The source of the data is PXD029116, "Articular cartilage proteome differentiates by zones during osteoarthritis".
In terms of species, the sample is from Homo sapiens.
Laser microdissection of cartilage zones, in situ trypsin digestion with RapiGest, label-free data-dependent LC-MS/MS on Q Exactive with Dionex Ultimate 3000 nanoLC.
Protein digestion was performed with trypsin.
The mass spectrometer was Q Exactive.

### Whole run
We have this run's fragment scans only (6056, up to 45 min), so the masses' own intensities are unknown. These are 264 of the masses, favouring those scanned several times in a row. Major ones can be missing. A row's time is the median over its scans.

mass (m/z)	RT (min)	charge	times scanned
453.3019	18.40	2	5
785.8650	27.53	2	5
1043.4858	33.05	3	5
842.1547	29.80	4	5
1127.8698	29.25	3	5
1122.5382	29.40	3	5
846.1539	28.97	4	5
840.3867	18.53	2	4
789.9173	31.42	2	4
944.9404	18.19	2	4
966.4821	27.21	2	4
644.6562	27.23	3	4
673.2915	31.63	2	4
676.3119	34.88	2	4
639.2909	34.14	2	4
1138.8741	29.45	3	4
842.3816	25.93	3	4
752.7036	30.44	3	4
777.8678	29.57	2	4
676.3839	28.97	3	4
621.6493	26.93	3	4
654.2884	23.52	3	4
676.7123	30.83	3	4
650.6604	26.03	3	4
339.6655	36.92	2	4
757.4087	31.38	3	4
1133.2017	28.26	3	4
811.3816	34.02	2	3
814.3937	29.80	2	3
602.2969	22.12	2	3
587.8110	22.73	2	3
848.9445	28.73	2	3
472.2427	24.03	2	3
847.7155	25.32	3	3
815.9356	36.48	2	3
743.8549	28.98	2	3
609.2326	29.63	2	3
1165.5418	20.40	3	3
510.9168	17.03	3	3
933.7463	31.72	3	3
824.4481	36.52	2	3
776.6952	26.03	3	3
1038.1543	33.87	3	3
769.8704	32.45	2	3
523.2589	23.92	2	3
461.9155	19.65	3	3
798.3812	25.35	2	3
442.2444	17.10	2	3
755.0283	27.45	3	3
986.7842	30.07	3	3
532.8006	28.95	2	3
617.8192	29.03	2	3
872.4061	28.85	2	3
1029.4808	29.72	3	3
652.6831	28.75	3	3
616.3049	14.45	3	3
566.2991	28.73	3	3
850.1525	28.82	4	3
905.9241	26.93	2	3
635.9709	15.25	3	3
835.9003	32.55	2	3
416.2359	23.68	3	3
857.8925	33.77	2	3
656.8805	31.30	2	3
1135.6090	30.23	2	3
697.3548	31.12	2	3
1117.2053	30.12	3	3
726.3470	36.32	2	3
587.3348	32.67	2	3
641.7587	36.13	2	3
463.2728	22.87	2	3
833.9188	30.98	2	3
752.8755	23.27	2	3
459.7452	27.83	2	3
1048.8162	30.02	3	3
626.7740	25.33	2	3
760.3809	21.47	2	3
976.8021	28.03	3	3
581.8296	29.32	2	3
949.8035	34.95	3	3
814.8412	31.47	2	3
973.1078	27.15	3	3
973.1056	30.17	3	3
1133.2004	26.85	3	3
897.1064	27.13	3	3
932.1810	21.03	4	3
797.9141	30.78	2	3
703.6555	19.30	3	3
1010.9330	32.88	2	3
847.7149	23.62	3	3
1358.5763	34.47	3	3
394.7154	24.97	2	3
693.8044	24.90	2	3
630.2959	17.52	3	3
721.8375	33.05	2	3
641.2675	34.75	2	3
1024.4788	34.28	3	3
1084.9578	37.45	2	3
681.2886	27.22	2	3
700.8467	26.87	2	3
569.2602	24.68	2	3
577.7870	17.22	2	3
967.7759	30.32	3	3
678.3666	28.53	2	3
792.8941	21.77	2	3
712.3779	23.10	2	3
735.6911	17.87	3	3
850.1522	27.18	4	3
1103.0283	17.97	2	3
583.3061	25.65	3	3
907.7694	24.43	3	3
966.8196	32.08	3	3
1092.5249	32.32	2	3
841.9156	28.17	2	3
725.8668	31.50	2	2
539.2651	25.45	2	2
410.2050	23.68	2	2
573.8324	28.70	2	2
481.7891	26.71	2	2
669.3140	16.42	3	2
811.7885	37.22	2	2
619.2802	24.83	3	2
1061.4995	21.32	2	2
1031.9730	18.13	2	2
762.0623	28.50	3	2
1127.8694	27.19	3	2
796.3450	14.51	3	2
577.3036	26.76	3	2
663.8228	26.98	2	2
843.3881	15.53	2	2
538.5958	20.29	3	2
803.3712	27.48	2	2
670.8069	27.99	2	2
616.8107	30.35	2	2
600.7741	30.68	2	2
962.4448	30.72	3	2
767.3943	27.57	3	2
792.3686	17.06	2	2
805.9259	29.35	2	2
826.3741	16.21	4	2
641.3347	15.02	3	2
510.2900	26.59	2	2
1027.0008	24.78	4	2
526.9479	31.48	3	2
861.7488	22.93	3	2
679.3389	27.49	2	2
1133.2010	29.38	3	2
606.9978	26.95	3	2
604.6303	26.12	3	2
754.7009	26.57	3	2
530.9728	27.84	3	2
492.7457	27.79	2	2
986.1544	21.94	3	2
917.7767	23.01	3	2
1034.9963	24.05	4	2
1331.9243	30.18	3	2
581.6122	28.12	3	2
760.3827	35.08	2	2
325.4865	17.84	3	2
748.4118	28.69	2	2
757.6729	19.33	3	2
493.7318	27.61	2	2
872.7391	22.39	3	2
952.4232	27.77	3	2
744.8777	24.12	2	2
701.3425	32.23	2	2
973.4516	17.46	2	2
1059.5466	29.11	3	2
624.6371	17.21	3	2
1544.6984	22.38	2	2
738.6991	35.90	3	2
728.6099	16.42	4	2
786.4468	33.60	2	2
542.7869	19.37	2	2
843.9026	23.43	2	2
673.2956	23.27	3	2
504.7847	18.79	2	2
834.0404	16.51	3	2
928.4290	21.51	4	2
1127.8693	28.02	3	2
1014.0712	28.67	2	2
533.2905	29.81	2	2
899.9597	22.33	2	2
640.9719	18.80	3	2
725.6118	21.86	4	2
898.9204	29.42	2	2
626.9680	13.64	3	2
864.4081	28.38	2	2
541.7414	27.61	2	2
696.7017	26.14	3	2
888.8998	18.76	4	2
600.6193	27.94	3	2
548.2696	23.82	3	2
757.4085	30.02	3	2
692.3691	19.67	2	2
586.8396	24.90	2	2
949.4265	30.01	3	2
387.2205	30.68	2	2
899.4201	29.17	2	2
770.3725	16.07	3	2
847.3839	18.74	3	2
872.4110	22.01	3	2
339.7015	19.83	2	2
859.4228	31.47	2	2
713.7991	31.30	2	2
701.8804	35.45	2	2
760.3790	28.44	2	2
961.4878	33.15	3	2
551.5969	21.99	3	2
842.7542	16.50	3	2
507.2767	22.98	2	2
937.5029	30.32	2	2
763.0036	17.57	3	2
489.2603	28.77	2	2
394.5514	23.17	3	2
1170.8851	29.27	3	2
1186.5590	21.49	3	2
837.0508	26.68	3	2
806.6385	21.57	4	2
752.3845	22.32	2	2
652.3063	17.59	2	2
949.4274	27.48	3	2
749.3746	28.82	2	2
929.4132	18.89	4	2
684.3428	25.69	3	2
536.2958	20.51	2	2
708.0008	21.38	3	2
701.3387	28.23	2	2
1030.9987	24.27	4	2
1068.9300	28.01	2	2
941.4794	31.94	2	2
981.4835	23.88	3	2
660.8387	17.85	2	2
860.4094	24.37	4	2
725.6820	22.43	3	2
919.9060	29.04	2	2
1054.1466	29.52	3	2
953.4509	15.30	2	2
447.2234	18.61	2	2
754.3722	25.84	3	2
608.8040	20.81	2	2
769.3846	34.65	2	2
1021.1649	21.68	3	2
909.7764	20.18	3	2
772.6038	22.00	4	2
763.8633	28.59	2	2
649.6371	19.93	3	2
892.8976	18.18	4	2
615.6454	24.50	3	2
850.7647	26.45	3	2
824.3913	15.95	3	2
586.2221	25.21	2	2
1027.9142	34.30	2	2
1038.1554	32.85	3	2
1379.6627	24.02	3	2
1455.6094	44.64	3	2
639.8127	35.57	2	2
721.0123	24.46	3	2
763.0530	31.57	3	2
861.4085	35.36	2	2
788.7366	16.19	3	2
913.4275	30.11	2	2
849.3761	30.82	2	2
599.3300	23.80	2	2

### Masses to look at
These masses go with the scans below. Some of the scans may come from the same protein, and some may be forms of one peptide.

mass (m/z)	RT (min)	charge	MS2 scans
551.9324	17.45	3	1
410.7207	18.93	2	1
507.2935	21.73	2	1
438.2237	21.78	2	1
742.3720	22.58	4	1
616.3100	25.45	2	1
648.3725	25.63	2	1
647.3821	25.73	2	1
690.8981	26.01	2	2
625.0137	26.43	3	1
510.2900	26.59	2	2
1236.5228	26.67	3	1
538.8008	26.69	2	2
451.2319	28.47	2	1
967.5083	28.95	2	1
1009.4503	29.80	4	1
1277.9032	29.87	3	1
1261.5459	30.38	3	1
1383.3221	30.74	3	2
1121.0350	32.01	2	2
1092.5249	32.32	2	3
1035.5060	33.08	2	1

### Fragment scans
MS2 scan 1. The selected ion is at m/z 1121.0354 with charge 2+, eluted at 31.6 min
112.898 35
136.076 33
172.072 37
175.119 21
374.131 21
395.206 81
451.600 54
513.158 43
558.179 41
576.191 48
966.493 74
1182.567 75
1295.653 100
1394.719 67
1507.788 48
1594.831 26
Assignment: (+57.02)-GGSDSDASLVITDLTLEDYGR, leaning
From: Hyaluronan and proteoglycan link protein 1 (HAPLN1, P10915), if the peptide is right
Peak identities:
mz,ion
136.076,imm(Y)
172.072,b2
175.119,y1
374.131,b4
395.206,y3
558.179,b6-18
576.191,b6
966.493,y8
1182.567,y10
1295.653,y11
1394.719,y12
1594.831,y14

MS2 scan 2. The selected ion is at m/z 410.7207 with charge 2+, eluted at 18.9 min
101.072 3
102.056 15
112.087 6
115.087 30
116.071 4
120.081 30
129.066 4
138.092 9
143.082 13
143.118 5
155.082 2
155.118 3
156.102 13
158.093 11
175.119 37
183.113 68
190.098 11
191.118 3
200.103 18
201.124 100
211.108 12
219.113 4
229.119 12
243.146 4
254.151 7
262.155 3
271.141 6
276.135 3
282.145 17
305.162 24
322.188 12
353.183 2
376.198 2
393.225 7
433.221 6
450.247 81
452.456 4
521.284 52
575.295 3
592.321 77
Assignment: EVAAGAFR, confident
From: Chondroadherin (CHAD, O15335)
Peak identities:
mz,ion
101.072,internal AG-28
102.056,a1
112.087,imm(R-17)
115.087,internal AA-28
120.081,imm(F)
129.066,internal AG
143.082,internal AA
158.093,y1-17
175.119,y1
191.118,internal AF-28
200.103,internal AAG
201.124,a2
211.108,b2-18
219.113,internal AF
229.119,b2
271.141,internal AAGA
276.135,internal GAF
282.145,b3-18
305.162,y2-17
322.188,y2
353.183,b4-18
376.198,y3-17
393.225,y3
433.221,y4-17
450.247,y4
521.284,y5
575.295,y6-17
592.321,y6

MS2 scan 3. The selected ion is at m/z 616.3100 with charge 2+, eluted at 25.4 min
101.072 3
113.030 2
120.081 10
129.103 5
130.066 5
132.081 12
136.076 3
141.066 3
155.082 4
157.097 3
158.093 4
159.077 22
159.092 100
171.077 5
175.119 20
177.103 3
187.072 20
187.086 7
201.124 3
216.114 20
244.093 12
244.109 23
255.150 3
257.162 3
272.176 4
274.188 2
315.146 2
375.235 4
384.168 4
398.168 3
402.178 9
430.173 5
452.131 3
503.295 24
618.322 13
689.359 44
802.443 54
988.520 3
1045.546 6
Assignment: DAGWLADQTVR, confident
From: Aggrecan core protein (ACAN, P16112) (or a close relative)
Peak identities:
mz,ion
101.072,imm(Q)
158.093,y1-17
159.077,a2
159.092,imm(W)
175.119,y1
187.072,b2
201.124,internal TV
216.114,internal GW-28
244.093,b3
244.109,internal GW
257.162,y2-17
274.188,y2
315.146,internal AGW
375.235,y3
402.178,a4
430.173,b4
503.295,y4
618.322,y5
689.359,y6
802.443,y7
988.520,y8
1045.546,y9

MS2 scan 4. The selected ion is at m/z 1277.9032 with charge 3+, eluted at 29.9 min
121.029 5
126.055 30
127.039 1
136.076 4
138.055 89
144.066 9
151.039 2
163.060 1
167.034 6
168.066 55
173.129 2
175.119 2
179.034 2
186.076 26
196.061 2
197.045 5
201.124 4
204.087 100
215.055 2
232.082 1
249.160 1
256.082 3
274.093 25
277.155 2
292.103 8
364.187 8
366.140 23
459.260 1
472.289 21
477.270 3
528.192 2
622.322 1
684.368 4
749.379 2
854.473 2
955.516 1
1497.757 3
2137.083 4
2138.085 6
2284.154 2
Assignment: no peptide assigned

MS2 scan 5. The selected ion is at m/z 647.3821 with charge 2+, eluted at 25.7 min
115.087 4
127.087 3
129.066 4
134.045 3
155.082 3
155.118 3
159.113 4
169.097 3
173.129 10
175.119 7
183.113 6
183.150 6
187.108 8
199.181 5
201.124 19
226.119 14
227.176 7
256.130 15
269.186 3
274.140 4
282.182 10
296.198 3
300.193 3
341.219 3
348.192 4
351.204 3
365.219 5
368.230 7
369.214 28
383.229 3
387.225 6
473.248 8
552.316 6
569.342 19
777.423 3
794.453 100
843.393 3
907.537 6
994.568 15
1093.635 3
Assignment: LSVSIPQPSPLR, confident
From: Aggrecan core protein (ACAN, P16112)
Peak identities:
mz,ion
159.113,internal SV-28
169.097,internal SV-18
173.129,a2
175.119,y1
183.113,b2-18
187.108,internal SV
201.124,b2
226.119,internal PQ
256.130,internal SVS-18
274.140,internal SVS
282.182,b3-18
300.193,b3
368.230,y3-17
369.214,b4-18
387.225,b4
552.316,y5-17
569.342,y5
777.423,y7-17
794.453,y7
907.537,y8
994.568,y9
1093.635,y10

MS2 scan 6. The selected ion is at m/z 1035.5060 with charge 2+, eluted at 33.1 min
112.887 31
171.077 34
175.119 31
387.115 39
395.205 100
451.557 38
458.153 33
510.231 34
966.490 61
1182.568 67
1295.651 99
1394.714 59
Assignment: SDSDASLVITDLTLEDYGR, fairly confident
From: Hyaluronan and proteoglycan link protein 1 (HAPLN1, P10915)
Peak identities:
mz,ion
175.119,y1
387.115,b4-18
395.205,y3
458.153,b5-18
510.231,y4
966.490,y8
1182.568,y10
1295.651,y11
1394.714,y12

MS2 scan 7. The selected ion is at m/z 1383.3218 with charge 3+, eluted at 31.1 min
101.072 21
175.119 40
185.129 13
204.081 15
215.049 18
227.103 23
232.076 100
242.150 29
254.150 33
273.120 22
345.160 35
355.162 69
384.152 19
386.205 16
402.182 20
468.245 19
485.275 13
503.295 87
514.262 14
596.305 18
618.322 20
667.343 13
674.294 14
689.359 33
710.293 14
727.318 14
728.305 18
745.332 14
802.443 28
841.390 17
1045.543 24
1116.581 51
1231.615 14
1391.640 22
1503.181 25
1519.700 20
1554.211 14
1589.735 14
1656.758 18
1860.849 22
Against scan 3, the neutral mass is about 2916.34 Da heavier. The peaks in common include that scan's y1, y4, y5, y6, y7 and y9.
Assignment: AC(+57.02)LQNSAIIATPEQLQAAYEDGFHQC(+57.02)DAGWLADQTVR, fairly confident
From: Aggrecan core protein (ACAN, P16112)
Peak identities:
mz,ion
101.072,imm(Q)
175.119,y1
185.129,internal AI
204.081,a2
227.103,internal PE
232.076,b2
242.150,internal LQ
273.120,internal NSA
345.160,b3
355.162,internal PEQ
386.205,internal NSAI
402.182,internal C(+57.02)LQ
468.245,internal PEQL
503.295,y4
596.305,internal PEQLQ
618.322,y5
667.343,internal PEQLQA
674.294,b6
689.359,y6
727.318,b7-18
728.305,b7-17
745.332,b7
802.443,y7
841.390,b8-17
1045.543,y9
1116.581,y10
1231.615,y11
1391.640,y12
1503.181,y26^2
1519.700,y13
1656.758,y14
1860.849,y16

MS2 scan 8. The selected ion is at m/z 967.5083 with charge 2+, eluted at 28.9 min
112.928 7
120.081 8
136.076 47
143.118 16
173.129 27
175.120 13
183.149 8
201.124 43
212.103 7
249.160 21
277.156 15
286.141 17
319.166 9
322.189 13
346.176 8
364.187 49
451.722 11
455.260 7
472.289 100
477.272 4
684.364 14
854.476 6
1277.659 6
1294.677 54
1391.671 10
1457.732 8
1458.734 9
Assignment: TVYLYPNQTGLPDPLSR, confident
From: Aggrecan core protein (ACAN, P16112)
Peak identities:
mz,ion
136.076,imm(Y)
173.129,a2
175.120,y1
201.124,b2
212.103,internal PN
249.160,internal YL-28
277.156,internal YL
346.176,b3-18
364.187,b3
455.260,y4-17
472.289,y4
477.272,b4
684.364,y6
854.476,y8
1277.659,y12-17
1294.677,y12
1457.732,y13
1458.734,y13+i

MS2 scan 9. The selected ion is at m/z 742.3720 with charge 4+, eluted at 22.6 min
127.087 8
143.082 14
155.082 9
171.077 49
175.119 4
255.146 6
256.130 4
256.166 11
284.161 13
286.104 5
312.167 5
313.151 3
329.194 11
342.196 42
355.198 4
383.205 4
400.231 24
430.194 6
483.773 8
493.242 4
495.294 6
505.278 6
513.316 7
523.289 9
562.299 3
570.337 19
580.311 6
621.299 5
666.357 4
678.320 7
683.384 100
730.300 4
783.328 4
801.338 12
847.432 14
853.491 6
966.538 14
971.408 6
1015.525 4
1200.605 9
Assignment: GPTGPIGPP(+15.99)GP(+15.99)AGQP(+15.99)GDKGEGGAP(+15.99)GLP(+15.99)GIAGPR, doubtful; or GPTGPIGP(+15.99)P(+15.99)GPAGQP(+15.99)GDKGEGGAP(+15.99)GLP(+15.99)GIAGPR, doubtful
Positional isomers that this scan does not fully resolve.
From: Collagen alpha-1(III) chain (COL3A1, P02461), if the peptide is right
Peak identities, taking the likeliest candidate:
mz,ion
127.087,a2
143.082,internal P(+15.99)G-28
155.082,b2
171.077,internal P(+15.99)G
175.119,y1
255.146,y2-17
256.130,b3
284.161,internal P(+15.99)GL
286.104,internal P(+15.99)GD
312.167,y3-17
313.151,b4
329.194,y3
342.196,y7^2
355.198,internal AP(+15.99)GL
383.205,y4-17
400.231,y4
430.194,internal DKGE
483.773,y10^2
495.294,a6
505.278,b6-18
513.316,y5
523.289,b6
562.299,b7-18
570.337,y6
580.311,b7
666.357,y7-17
683.384,y7
847.432,b10
853.491,y9
966.538,y10

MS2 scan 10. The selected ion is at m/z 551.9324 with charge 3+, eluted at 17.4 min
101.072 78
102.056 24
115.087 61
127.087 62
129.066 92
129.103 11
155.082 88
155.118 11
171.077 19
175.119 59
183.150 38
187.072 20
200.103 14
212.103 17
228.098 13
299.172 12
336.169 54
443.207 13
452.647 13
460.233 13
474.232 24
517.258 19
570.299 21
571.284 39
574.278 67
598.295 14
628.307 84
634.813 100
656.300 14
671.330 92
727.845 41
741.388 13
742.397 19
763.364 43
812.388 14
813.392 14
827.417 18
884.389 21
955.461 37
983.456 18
Assignment: GAAGEP(+15.99)GRDGVPGGPGMR, leaning
From: Collagen alpha-1(III) chain (COL3A1, P02461), if the peptide is right
Peak identities:
mz,ion
101.072,a2
102.056,imm(E)
127.087,internal PG-28
129.066,b2
155.082,internal PG
171.077,internal P(+15.99)G
175.119,y1
187.072,internal GE
200.103,b3
212.103,internal PGG
336.169,y7^2
443.207,y4-17
460.233,y4
517.258,y5
574.278,y6
598.295,internal P(+15.99)GRDGV
634.813,y13^2
671.330,y7
727.845,y15^2
763.364,y16^2
827.417,y9
884.389,b10
955.461,a11
983.456,b11

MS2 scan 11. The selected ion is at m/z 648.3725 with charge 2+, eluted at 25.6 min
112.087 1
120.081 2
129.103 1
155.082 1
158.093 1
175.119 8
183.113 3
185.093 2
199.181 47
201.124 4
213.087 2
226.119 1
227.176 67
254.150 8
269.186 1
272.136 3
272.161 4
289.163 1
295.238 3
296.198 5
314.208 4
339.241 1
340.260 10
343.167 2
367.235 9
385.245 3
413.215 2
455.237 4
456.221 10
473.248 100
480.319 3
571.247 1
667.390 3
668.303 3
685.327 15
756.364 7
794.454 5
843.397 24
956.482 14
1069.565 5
Assignment: LLIISAPDPSNR, confident
From: Sushi repeat-containing protein SRPX2 (SRPX2, O60687)
Peak identities:
mz,ion
112.087,imm(R-17)
158.093,y1-17
175.119,y1
183.113,internal IS-18
185.093,internal PS
199.181,a2
201.124,internal IS
213.087,internal PD
227.176,b2
254.150,internal ISA-18
272.136,y2-17
272.161,internal ISA
289.163,y2
296.198,internal IIS-18
314.208,internal IIS
340.260,b3
343.167,y6^2
385.245,internal IISA
455.237,y4-18
456.221,y4-17
473.248,y4
571.247,y5-17
668.303,y6-17
685.327,y6
756.364,y7
843.397,y8
956.482,y9
1069.565,y10

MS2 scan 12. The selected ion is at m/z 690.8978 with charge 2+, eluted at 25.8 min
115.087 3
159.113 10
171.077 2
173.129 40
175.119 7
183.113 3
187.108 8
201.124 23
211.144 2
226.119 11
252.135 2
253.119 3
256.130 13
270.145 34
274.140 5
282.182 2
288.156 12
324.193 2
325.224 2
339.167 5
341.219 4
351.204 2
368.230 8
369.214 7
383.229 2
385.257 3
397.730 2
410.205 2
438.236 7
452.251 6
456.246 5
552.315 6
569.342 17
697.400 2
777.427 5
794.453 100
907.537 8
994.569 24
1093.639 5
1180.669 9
Compared with scan 5, this peptide measures about 87.03 Da heavier. The peaks in common include scan 5's y1, y5, y7, y8, y9 and y10. Shifted by that mass: that scan's b2 to 288.156 (b3 here).
Assignment: SLSVSIPQPSPLR, confident
From: Aggrecan core protein (ACAN, P16112)
Peak identities:
mz,ion
159.113,internal SV-28
173.129,a2
175.119,y1
183.113,b2-18
187.108,internal SV
201.124,b2
211.144,internal IP
226.119,internal PQ
256.130,internal SVS-18
270.145,b3-18
274.140,internal SVS
288.156,b3
368.230,y3-17
369.214,b4-18
385.257,y3
397.730,y7^2
410.205,internal PQPS
456.246,b5-18
552.315,y5-17
569.342,y5
697.400,y6
777.427,y7-17
794.453,y7
907.537,y8
994.569,y9
1093.639,y10
1180.669,y11

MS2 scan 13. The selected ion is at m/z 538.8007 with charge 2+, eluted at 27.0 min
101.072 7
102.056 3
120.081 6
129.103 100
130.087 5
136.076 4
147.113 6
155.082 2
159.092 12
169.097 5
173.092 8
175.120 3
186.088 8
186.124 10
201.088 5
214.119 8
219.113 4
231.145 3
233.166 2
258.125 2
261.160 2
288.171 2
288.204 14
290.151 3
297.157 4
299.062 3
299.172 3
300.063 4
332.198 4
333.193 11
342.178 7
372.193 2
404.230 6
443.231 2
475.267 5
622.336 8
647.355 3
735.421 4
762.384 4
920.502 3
Assignment: (+57.02)-VGQIFAAWK, fairly confident
From: Hyaluronan and proteoglycan link protein 1 (HAPLN1, P10915) (or a close relative)
Peak identities:
mz,ion
101.072,imm(Q)
120.081,imm(F)
129.103,a1
130.087,y1-17
147.113,y1
159.092,imm(W)
186.088,internal GQ
186.124,a2
214.119,b2
219.113,internal FA
233.166,internal IF-28
258.125,internal AW
261.160,internal IF
290.151,internal FAA
299.172,internal GQI
332.198,internal IFA
333.193,y2
342.178,b3
404.230,y3
475.267,y4
622.336,y5
735.421,y6
920.502,y8

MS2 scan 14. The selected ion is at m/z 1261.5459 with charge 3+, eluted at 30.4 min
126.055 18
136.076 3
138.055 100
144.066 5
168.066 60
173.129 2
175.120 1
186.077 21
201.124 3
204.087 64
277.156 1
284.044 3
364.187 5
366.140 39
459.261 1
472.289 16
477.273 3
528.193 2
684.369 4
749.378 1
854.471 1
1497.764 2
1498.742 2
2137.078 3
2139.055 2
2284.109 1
Assignment: no confident match

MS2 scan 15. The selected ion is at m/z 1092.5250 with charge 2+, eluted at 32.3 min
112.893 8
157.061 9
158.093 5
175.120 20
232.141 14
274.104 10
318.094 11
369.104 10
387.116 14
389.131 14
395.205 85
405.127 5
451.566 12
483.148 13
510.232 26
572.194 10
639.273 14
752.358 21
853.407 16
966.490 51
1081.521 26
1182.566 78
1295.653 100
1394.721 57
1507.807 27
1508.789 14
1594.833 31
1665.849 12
Against scan 6, this peptide measures about 114.04 Da heavier. The peaks in common include that scan's y1, y3, y4, y8, y10, y11 and y12.
Assignment: GGSDSDASLVITDLTLEDYGR, confident
From: Hyaluronan and proteoglycan link protein 1 (HAPLN1, P10915)
Peak identities:
mz,ion
158.093,y1-17
175.120,y1
232.141,y2
274.104,internal SDA
318.094,internal DSD
389.131,internal DSDA
395.205,y3
405.127,internal SDSD
510.232,y4
572.194,b7-18
639.273,y5
752.358,y6
853.407,y7
966.490,y8
1081.521,y9
1182.566,y10
1295.653,y11
1394.721,y12
1507.807,y13
1594.833,y14

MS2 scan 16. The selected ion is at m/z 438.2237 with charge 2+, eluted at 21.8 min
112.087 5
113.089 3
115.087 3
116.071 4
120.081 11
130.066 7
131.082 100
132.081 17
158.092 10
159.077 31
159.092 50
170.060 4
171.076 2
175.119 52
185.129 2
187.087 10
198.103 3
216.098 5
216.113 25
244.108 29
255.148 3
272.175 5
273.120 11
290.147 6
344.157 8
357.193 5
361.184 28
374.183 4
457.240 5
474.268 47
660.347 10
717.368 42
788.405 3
Assignment: SAGWLADR, confident
From: Aggrecan core protein (ACAN, P16112)
Peak identities:
mz,ion
112.087,imm(R-17)
131.082,a2
158.092,y1-17
159.077,b2
159.092,imm(W)
175.119,y1
185.129,internal LA
216.098,b3
216.113,internal GW-28
244.108,internal GW
273.120,y2-17
290.147,y2
344.157,y3-17
357.193,internal GWL
361.184,y3
457.240,y4-17
474.268,y4
660.347,y5
717.368,y6
788.405,y7

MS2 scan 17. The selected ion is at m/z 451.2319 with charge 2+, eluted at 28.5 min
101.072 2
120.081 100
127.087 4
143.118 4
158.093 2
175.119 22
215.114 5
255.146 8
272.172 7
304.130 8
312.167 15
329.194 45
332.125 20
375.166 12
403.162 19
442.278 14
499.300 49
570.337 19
Assignment: MEAAVAPGR, fairly confident
From: Selenocysteine lyase (SCLY, Q96I15)
Peak identities:
mz,ion
158.093,y1-17
175.119,y1
215.114,y2-17
304.130,a3
312.167,y3-17
329.194,y3
332.125,b3
403.162,b4
499.300,y5
570.337,y6

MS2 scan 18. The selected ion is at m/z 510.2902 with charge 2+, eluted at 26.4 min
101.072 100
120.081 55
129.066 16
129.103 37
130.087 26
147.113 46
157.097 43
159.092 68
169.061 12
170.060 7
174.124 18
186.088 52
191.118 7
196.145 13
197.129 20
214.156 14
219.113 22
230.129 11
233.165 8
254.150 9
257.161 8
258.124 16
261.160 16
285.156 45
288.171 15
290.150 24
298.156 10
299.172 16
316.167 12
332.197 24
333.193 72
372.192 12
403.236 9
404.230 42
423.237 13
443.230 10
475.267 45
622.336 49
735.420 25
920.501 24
Against scan 13, the neutral mass is about 57.02 Da lighter. The peaks in common include scan 13's y1, y2, y3, y4, y5, y6 and y8. Shifted by that mass: that scan's b2 to 157.097, b3 to 285.156.
Assignment: VGQIFAAWK, confident
From: Hyaluronan and proteoglycan link protein 1 (HAPLN1, P10915) (or a close relative)
Peak identities:
mz,ion
101.072,imm(Q)
120.081,imm(F)
129.103,a2
130.087,y1-17
147.113,y1
157.097,b2
159.092,imm(W)
186.088,internal GQ
191.118,internal FA-28
219.113,internal FA
230.129,internal AW-28
233.165,internal IF-28
257.161,a3
258.124,internal AW
261.160,internal IF
285.156,b3
290.150,internal FAA
299.172,internal GQI
316.167,y2-17
332.197,internal IFA
333.193,y2
403.236,internal IFAA
404.230,y3
475.267,y4
622.336,y5
735.420,y6
920.501,y8

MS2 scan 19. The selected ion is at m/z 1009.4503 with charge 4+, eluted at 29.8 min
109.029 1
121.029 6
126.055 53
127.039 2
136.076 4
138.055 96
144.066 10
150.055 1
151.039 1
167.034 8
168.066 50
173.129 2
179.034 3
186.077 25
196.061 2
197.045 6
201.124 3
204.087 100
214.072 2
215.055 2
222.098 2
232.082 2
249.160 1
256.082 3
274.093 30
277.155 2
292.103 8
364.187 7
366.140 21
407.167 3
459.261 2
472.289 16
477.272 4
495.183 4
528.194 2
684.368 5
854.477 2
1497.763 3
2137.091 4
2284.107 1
Assignment: not identified

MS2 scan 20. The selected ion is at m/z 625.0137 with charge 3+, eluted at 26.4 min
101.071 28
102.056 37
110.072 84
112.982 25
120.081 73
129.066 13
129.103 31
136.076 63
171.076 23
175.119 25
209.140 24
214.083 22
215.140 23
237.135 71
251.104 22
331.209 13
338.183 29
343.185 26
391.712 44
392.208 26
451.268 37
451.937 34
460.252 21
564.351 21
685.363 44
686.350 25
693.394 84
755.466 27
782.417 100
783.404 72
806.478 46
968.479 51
Assignment: HVTIIELVGQ(+0.98)PPQEVGR, fairly confident
From: Sushi repeat-containing protein SRPX2 (SRPX2, O60687)
Peak identities:
mz,ion
101.071,imm(Q)
102.056,imm(E)
110.072,imm(H)
175.119,y1
209.140,a2
215.140,internal TI
237.135,b2
331.209,y3
338.183,b3
343.185,y6^2
391.712,y7^2
451.268,b4
460.252,y4
564.351,b5
685.363,y6
693.394,b6
782.417,y7
806.478,b7
968.479,y9

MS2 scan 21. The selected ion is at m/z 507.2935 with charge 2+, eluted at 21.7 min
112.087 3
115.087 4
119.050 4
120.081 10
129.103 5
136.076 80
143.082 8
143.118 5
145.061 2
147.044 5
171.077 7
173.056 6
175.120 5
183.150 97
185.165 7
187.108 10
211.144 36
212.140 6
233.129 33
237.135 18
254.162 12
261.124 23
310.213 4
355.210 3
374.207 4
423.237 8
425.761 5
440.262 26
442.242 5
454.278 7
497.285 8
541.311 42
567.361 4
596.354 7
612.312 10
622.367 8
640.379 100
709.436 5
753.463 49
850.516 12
Assignment: YPIVTPRPA, confident
From: Aggrecan core protein (ACAN, P16112)
Peak identities:
mz,ion
112.087,imm(R-17)
136.076,imm(Y)
183.150,internal PI-28
187.108,y2
211.144,internal PI
233.129,a2
254.162,internal PR
261.124,b2
310.213,internal PIV
355.210,internal TPR
374.207,b3
423.237,y4-17
425.761,y8^2
440.262,y4
454.278,internal VTPR
541.311,y5
622.367,y6-18
640.379,y6
753.463,y7
850.516,y8

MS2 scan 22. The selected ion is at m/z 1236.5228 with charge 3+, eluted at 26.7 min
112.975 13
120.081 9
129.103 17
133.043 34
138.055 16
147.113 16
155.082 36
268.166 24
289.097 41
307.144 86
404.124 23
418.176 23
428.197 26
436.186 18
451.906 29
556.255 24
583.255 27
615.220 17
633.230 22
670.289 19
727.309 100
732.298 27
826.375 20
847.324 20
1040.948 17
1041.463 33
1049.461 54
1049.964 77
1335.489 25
Assignment: none found

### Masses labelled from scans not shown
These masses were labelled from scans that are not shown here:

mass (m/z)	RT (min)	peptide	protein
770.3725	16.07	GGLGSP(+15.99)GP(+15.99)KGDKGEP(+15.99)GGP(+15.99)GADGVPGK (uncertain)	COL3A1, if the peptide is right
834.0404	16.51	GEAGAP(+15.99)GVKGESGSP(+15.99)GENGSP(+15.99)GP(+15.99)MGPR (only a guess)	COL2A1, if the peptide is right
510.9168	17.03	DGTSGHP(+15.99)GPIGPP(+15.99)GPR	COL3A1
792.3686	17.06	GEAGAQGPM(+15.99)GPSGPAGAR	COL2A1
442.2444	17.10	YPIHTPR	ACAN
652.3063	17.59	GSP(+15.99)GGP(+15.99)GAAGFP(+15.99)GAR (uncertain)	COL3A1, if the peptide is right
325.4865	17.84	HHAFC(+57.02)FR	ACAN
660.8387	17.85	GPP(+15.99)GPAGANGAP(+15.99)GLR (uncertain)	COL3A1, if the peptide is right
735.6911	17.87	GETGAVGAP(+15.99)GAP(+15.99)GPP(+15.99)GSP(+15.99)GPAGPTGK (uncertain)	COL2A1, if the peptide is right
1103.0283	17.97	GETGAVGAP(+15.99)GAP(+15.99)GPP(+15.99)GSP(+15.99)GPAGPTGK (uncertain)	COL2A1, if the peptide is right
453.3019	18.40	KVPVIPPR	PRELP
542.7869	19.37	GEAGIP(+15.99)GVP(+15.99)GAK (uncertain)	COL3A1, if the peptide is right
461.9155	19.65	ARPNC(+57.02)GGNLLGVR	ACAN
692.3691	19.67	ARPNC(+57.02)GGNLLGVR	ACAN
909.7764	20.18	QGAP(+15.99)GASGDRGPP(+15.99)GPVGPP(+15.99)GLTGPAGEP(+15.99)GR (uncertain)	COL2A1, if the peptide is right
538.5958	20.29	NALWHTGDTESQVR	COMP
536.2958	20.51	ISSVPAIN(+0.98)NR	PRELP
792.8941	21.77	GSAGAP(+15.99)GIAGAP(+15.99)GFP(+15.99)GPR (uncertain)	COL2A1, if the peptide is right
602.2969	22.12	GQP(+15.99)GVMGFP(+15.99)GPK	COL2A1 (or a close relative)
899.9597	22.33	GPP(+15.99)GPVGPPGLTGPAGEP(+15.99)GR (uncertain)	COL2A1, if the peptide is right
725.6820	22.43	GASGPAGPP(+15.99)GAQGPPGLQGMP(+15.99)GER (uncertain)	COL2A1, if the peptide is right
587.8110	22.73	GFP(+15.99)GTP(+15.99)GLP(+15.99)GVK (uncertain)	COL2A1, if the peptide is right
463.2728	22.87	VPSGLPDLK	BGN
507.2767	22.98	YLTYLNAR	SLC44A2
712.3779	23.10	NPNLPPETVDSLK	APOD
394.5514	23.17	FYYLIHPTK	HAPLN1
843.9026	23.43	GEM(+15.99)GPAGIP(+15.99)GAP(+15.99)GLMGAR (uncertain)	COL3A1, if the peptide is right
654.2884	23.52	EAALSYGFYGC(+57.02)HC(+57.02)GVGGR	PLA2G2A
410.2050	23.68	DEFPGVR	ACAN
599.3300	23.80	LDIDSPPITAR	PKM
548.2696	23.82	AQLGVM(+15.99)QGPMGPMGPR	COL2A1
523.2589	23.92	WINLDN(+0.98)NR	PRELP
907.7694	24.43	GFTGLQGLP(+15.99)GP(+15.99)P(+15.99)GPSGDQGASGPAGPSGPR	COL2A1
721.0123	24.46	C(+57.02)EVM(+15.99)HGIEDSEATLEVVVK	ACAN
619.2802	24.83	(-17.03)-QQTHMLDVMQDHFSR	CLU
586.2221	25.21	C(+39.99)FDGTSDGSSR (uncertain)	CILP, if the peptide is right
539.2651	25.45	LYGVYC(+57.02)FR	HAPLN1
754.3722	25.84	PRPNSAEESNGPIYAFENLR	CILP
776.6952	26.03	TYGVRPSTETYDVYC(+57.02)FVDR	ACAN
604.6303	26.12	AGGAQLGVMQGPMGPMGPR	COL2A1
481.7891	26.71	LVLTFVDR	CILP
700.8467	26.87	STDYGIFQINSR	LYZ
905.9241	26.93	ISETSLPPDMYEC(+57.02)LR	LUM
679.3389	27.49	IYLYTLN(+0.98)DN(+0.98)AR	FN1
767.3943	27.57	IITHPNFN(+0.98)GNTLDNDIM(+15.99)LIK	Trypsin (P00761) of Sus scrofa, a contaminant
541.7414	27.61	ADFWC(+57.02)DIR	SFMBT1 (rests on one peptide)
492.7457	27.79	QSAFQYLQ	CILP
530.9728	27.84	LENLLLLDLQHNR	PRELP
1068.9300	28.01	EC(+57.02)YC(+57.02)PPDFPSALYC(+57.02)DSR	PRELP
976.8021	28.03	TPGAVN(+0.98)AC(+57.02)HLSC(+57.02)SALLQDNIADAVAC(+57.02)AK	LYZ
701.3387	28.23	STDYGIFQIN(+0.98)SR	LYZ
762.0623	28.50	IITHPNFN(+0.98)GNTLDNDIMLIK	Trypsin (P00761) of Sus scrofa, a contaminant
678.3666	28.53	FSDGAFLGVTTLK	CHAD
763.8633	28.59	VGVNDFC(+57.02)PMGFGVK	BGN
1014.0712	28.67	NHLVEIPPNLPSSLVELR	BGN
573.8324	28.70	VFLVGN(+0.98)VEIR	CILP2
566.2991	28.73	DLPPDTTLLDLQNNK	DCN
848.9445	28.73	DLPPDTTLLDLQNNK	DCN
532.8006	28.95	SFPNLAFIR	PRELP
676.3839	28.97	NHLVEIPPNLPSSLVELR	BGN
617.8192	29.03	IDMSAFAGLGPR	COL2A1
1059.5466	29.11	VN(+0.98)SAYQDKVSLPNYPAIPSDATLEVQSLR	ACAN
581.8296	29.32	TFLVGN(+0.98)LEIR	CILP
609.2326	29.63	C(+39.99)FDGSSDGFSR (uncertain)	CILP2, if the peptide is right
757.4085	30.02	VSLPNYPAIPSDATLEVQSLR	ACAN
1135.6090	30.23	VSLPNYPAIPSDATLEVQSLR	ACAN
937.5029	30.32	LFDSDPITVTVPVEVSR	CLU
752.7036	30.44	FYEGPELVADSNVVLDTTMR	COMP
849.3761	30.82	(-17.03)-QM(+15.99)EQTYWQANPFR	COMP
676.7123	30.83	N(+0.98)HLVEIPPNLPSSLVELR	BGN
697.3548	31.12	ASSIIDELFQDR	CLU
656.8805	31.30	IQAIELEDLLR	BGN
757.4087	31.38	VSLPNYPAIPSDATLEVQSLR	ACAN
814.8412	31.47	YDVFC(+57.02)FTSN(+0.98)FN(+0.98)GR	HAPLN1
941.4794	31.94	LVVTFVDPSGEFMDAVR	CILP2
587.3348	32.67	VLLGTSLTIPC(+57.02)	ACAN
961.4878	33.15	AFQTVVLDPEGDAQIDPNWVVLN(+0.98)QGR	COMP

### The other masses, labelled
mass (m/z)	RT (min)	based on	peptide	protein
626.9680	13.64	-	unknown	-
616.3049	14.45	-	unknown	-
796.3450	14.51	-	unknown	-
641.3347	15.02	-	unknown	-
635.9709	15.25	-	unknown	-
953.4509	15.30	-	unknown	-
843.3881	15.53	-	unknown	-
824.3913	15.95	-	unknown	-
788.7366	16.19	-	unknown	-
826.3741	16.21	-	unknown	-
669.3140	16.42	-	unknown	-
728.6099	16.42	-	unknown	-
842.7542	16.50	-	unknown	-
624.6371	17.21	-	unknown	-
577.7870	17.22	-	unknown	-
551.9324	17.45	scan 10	GAAGEP(+15.99)GRDGVPGGPGMR (uncertain)	COL3A1, if the peptide is right
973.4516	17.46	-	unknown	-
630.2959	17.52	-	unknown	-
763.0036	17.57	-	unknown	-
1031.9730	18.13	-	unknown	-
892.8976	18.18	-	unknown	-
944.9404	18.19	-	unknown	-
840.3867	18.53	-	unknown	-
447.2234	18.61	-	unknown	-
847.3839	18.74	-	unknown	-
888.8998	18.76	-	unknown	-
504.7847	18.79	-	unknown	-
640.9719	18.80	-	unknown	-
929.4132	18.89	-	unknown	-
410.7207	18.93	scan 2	EVAAGAFR	CHAD
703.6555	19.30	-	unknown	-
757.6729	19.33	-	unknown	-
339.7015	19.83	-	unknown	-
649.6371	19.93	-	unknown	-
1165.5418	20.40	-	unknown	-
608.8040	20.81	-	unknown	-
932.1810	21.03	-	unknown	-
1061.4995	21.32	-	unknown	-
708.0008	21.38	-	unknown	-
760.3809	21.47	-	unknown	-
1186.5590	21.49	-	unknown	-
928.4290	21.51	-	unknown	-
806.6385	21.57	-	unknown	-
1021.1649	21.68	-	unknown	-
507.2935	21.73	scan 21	YPIVTPRPA	ACAN
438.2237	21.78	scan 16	SAGWLADR	ACAN
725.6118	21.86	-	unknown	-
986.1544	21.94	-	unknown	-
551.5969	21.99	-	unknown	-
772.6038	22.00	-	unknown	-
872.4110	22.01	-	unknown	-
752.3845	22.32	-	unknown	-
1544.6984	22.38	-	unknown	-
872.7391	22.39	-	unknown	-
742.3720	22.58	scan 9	GPTGPIGPP(+15.99)GP(+15.99)AGQP(+15.99)GDKGEGGAP(+15.99)GLP(+15.99)GIAGPR (only a guess)	COL3A1, if the peptide is right
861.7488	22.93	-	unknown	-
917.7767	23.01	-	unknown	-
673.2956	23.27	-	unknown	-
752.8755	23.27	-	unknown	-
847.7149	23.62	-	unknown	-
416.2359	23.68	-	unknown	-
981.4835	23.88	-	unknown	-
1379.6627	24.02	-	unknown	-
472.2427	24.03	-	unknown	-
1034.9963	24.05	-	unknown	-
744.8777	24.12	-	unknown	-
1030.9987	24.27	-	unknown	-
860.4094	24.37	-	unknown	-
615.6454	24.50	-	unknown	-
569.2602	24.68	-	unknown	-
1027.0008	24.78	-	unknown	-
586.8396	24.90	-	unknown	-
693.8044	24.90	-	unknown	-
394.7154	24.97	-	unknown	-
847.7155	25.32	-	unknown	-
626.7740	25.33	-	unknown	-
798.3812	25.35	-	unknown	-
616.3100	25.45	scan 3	DAGWLADQTVR	ACAN (or a close relative)
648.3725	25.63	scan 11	LLIISAPDPSNR	SRPX2
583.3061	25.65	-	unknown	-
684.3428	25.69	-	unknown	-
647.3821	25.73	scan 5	LSVSIPQPSPLR	ACAN
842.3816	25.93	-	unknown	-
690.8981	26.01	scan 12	SLSVSIPQPSPLR	ACAN
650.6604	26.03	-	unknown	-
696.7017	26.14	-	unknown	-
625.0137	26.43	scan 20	HVTIIELVGQ(+0.98)PPQEVGR	SRPX2
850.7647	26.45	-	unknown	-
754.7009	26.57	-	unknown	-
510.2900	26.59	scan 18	VGQIFAAWK	HAPLN1 (or a close relative)
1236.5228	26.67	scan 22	unknown	-
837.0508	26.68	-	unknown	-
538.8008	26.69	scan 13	(+57.02)-VGQIFAAWK	HAPLN1 (or a close relative)
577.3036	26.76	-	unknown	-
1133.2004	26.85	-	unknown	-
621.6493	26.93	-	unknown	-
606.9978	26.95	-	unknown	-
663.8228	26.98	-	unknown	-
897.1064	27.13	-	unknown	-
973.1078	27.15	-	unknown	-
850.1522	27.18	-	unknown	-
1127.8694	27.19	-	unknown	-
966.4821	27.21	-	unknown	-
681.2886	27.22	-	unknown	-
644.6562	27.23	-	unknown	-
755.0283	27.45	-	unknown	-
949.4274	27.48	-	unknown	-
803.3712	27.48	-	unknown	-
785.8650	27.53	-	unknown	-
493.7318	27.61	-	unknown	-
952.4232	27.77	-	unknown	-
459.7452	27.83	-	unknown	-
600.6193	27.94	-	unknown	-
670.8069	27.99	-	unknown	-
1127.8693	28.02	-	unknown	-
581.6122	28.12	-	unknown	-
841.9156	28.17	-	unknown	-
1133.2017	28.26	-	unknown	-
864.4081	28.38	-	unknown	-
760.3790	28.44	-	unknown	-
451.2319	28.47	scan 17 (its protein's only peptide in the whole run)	MEAAVAPGR	SCLY (rests on one peptide)
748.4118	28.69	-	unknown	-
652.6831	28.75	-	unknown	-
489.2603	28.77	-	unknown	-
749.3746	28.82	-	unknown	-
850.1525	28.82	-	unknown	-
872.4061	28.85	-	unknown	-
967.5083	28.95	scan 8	TVYLYPNQTGLPDPLSR	ACAN
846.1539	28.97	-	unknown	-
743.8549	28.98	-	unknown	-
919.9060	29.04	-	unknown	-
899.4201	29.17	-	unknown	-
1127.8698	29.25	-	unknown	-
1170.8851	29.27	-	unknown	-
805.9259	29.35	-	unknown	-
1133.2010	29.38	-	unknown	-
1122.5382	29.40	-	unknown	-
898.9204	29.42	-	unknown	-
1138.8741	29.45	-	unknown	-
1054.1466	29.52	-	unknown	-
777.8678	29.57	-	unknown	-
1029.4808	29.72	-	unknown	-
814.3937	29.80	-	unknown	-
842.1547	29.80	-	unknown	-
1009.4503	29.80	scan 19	unknown	-
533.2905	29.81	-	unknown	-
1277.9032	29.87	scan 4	unknown	-
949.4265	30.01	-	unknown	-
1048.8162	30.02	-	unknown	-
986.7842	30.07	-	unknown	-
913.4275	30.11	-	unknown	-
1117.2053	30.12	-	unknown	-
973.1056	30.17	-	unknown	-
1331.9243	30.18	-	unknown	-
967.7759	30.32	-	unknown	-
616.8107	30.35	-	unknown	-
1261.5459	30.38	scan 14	unknown	-
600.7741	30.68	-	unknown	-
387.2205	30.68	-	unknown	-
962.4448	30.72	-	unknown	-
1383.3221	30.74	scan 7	AC(+57.02)LQNSAIIATPEQLQAAYEDGFHQC(+57.02)DAGWLADQTVR	ACAN
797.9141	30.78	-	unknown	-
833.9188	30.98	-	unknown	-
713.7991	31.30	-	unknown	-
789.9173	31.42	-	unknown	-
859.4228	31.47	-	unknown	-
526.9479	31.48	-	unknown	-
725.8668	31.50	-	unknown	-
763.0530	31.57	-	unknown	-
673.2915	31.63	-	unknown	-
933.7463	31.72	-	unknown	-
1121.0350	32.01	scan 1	(+57.02)-GGSDSDASLVITDLTLEDYGR (uncertain)	HAPLN1, if the peptide is right
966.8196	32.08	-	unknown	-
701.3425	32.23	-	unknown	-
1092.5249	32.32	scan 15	GGSDSDASLVITDLTLEDYGR	HAPLN1
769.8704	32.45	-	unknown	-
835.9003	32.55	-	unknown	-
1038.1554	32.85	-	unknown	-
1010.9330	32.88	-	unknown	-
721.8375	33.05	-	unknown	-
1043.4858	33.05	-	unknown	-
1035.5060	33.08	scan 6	SDSDASLVITDLTLEDYGR	HAPLN1
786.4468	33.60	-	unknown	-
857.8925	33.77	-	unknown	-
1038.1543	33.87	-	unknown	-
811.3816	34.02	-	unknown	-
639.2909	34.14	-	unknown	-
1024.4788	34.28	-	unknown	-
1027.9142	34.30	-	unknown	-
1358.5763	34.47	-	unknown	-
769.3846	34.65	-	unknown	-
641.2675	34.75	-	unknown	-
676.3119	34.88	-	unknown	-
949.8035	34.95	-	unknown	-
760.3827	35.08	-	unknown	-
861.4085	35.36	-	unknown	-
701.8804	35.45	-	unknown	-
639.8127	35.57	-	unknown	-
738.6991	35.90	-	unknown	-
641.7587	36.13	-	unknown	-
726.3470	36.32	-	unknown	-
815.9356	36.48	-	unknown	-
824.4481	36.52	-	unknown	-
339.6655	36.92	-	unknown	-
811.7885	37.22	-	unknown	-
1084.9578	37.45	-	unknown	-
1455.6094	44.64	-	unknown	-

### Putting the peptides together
- Scans 3, 5, 7, 8, 12, 16 and 21: 7 peptides of Aggrecan core protein (ACAN, P16112). These scans cover residues 28-40, 174-210, 298-305, 634-642 and 652-668 of its 2530 residues. 1 of the peptides could also come from a close relative.
- Scans 6, 13, 15 and 18: 3 peptides of Hyaluronan and proteoglycan link protein 1 (HAPLN1, P10915). These scans cover residues 116-136 and 289-297 of its 354 residues. 1 of the peptides could also come from a close relative. Scan 1 may belong here too.
- Scans 11 and 20: 2 peptides of Sushi repeat-containing protein SRPX2 (SRPX2, O60687). These scans cover residues 344-355 and 375-391 of its 465 residues.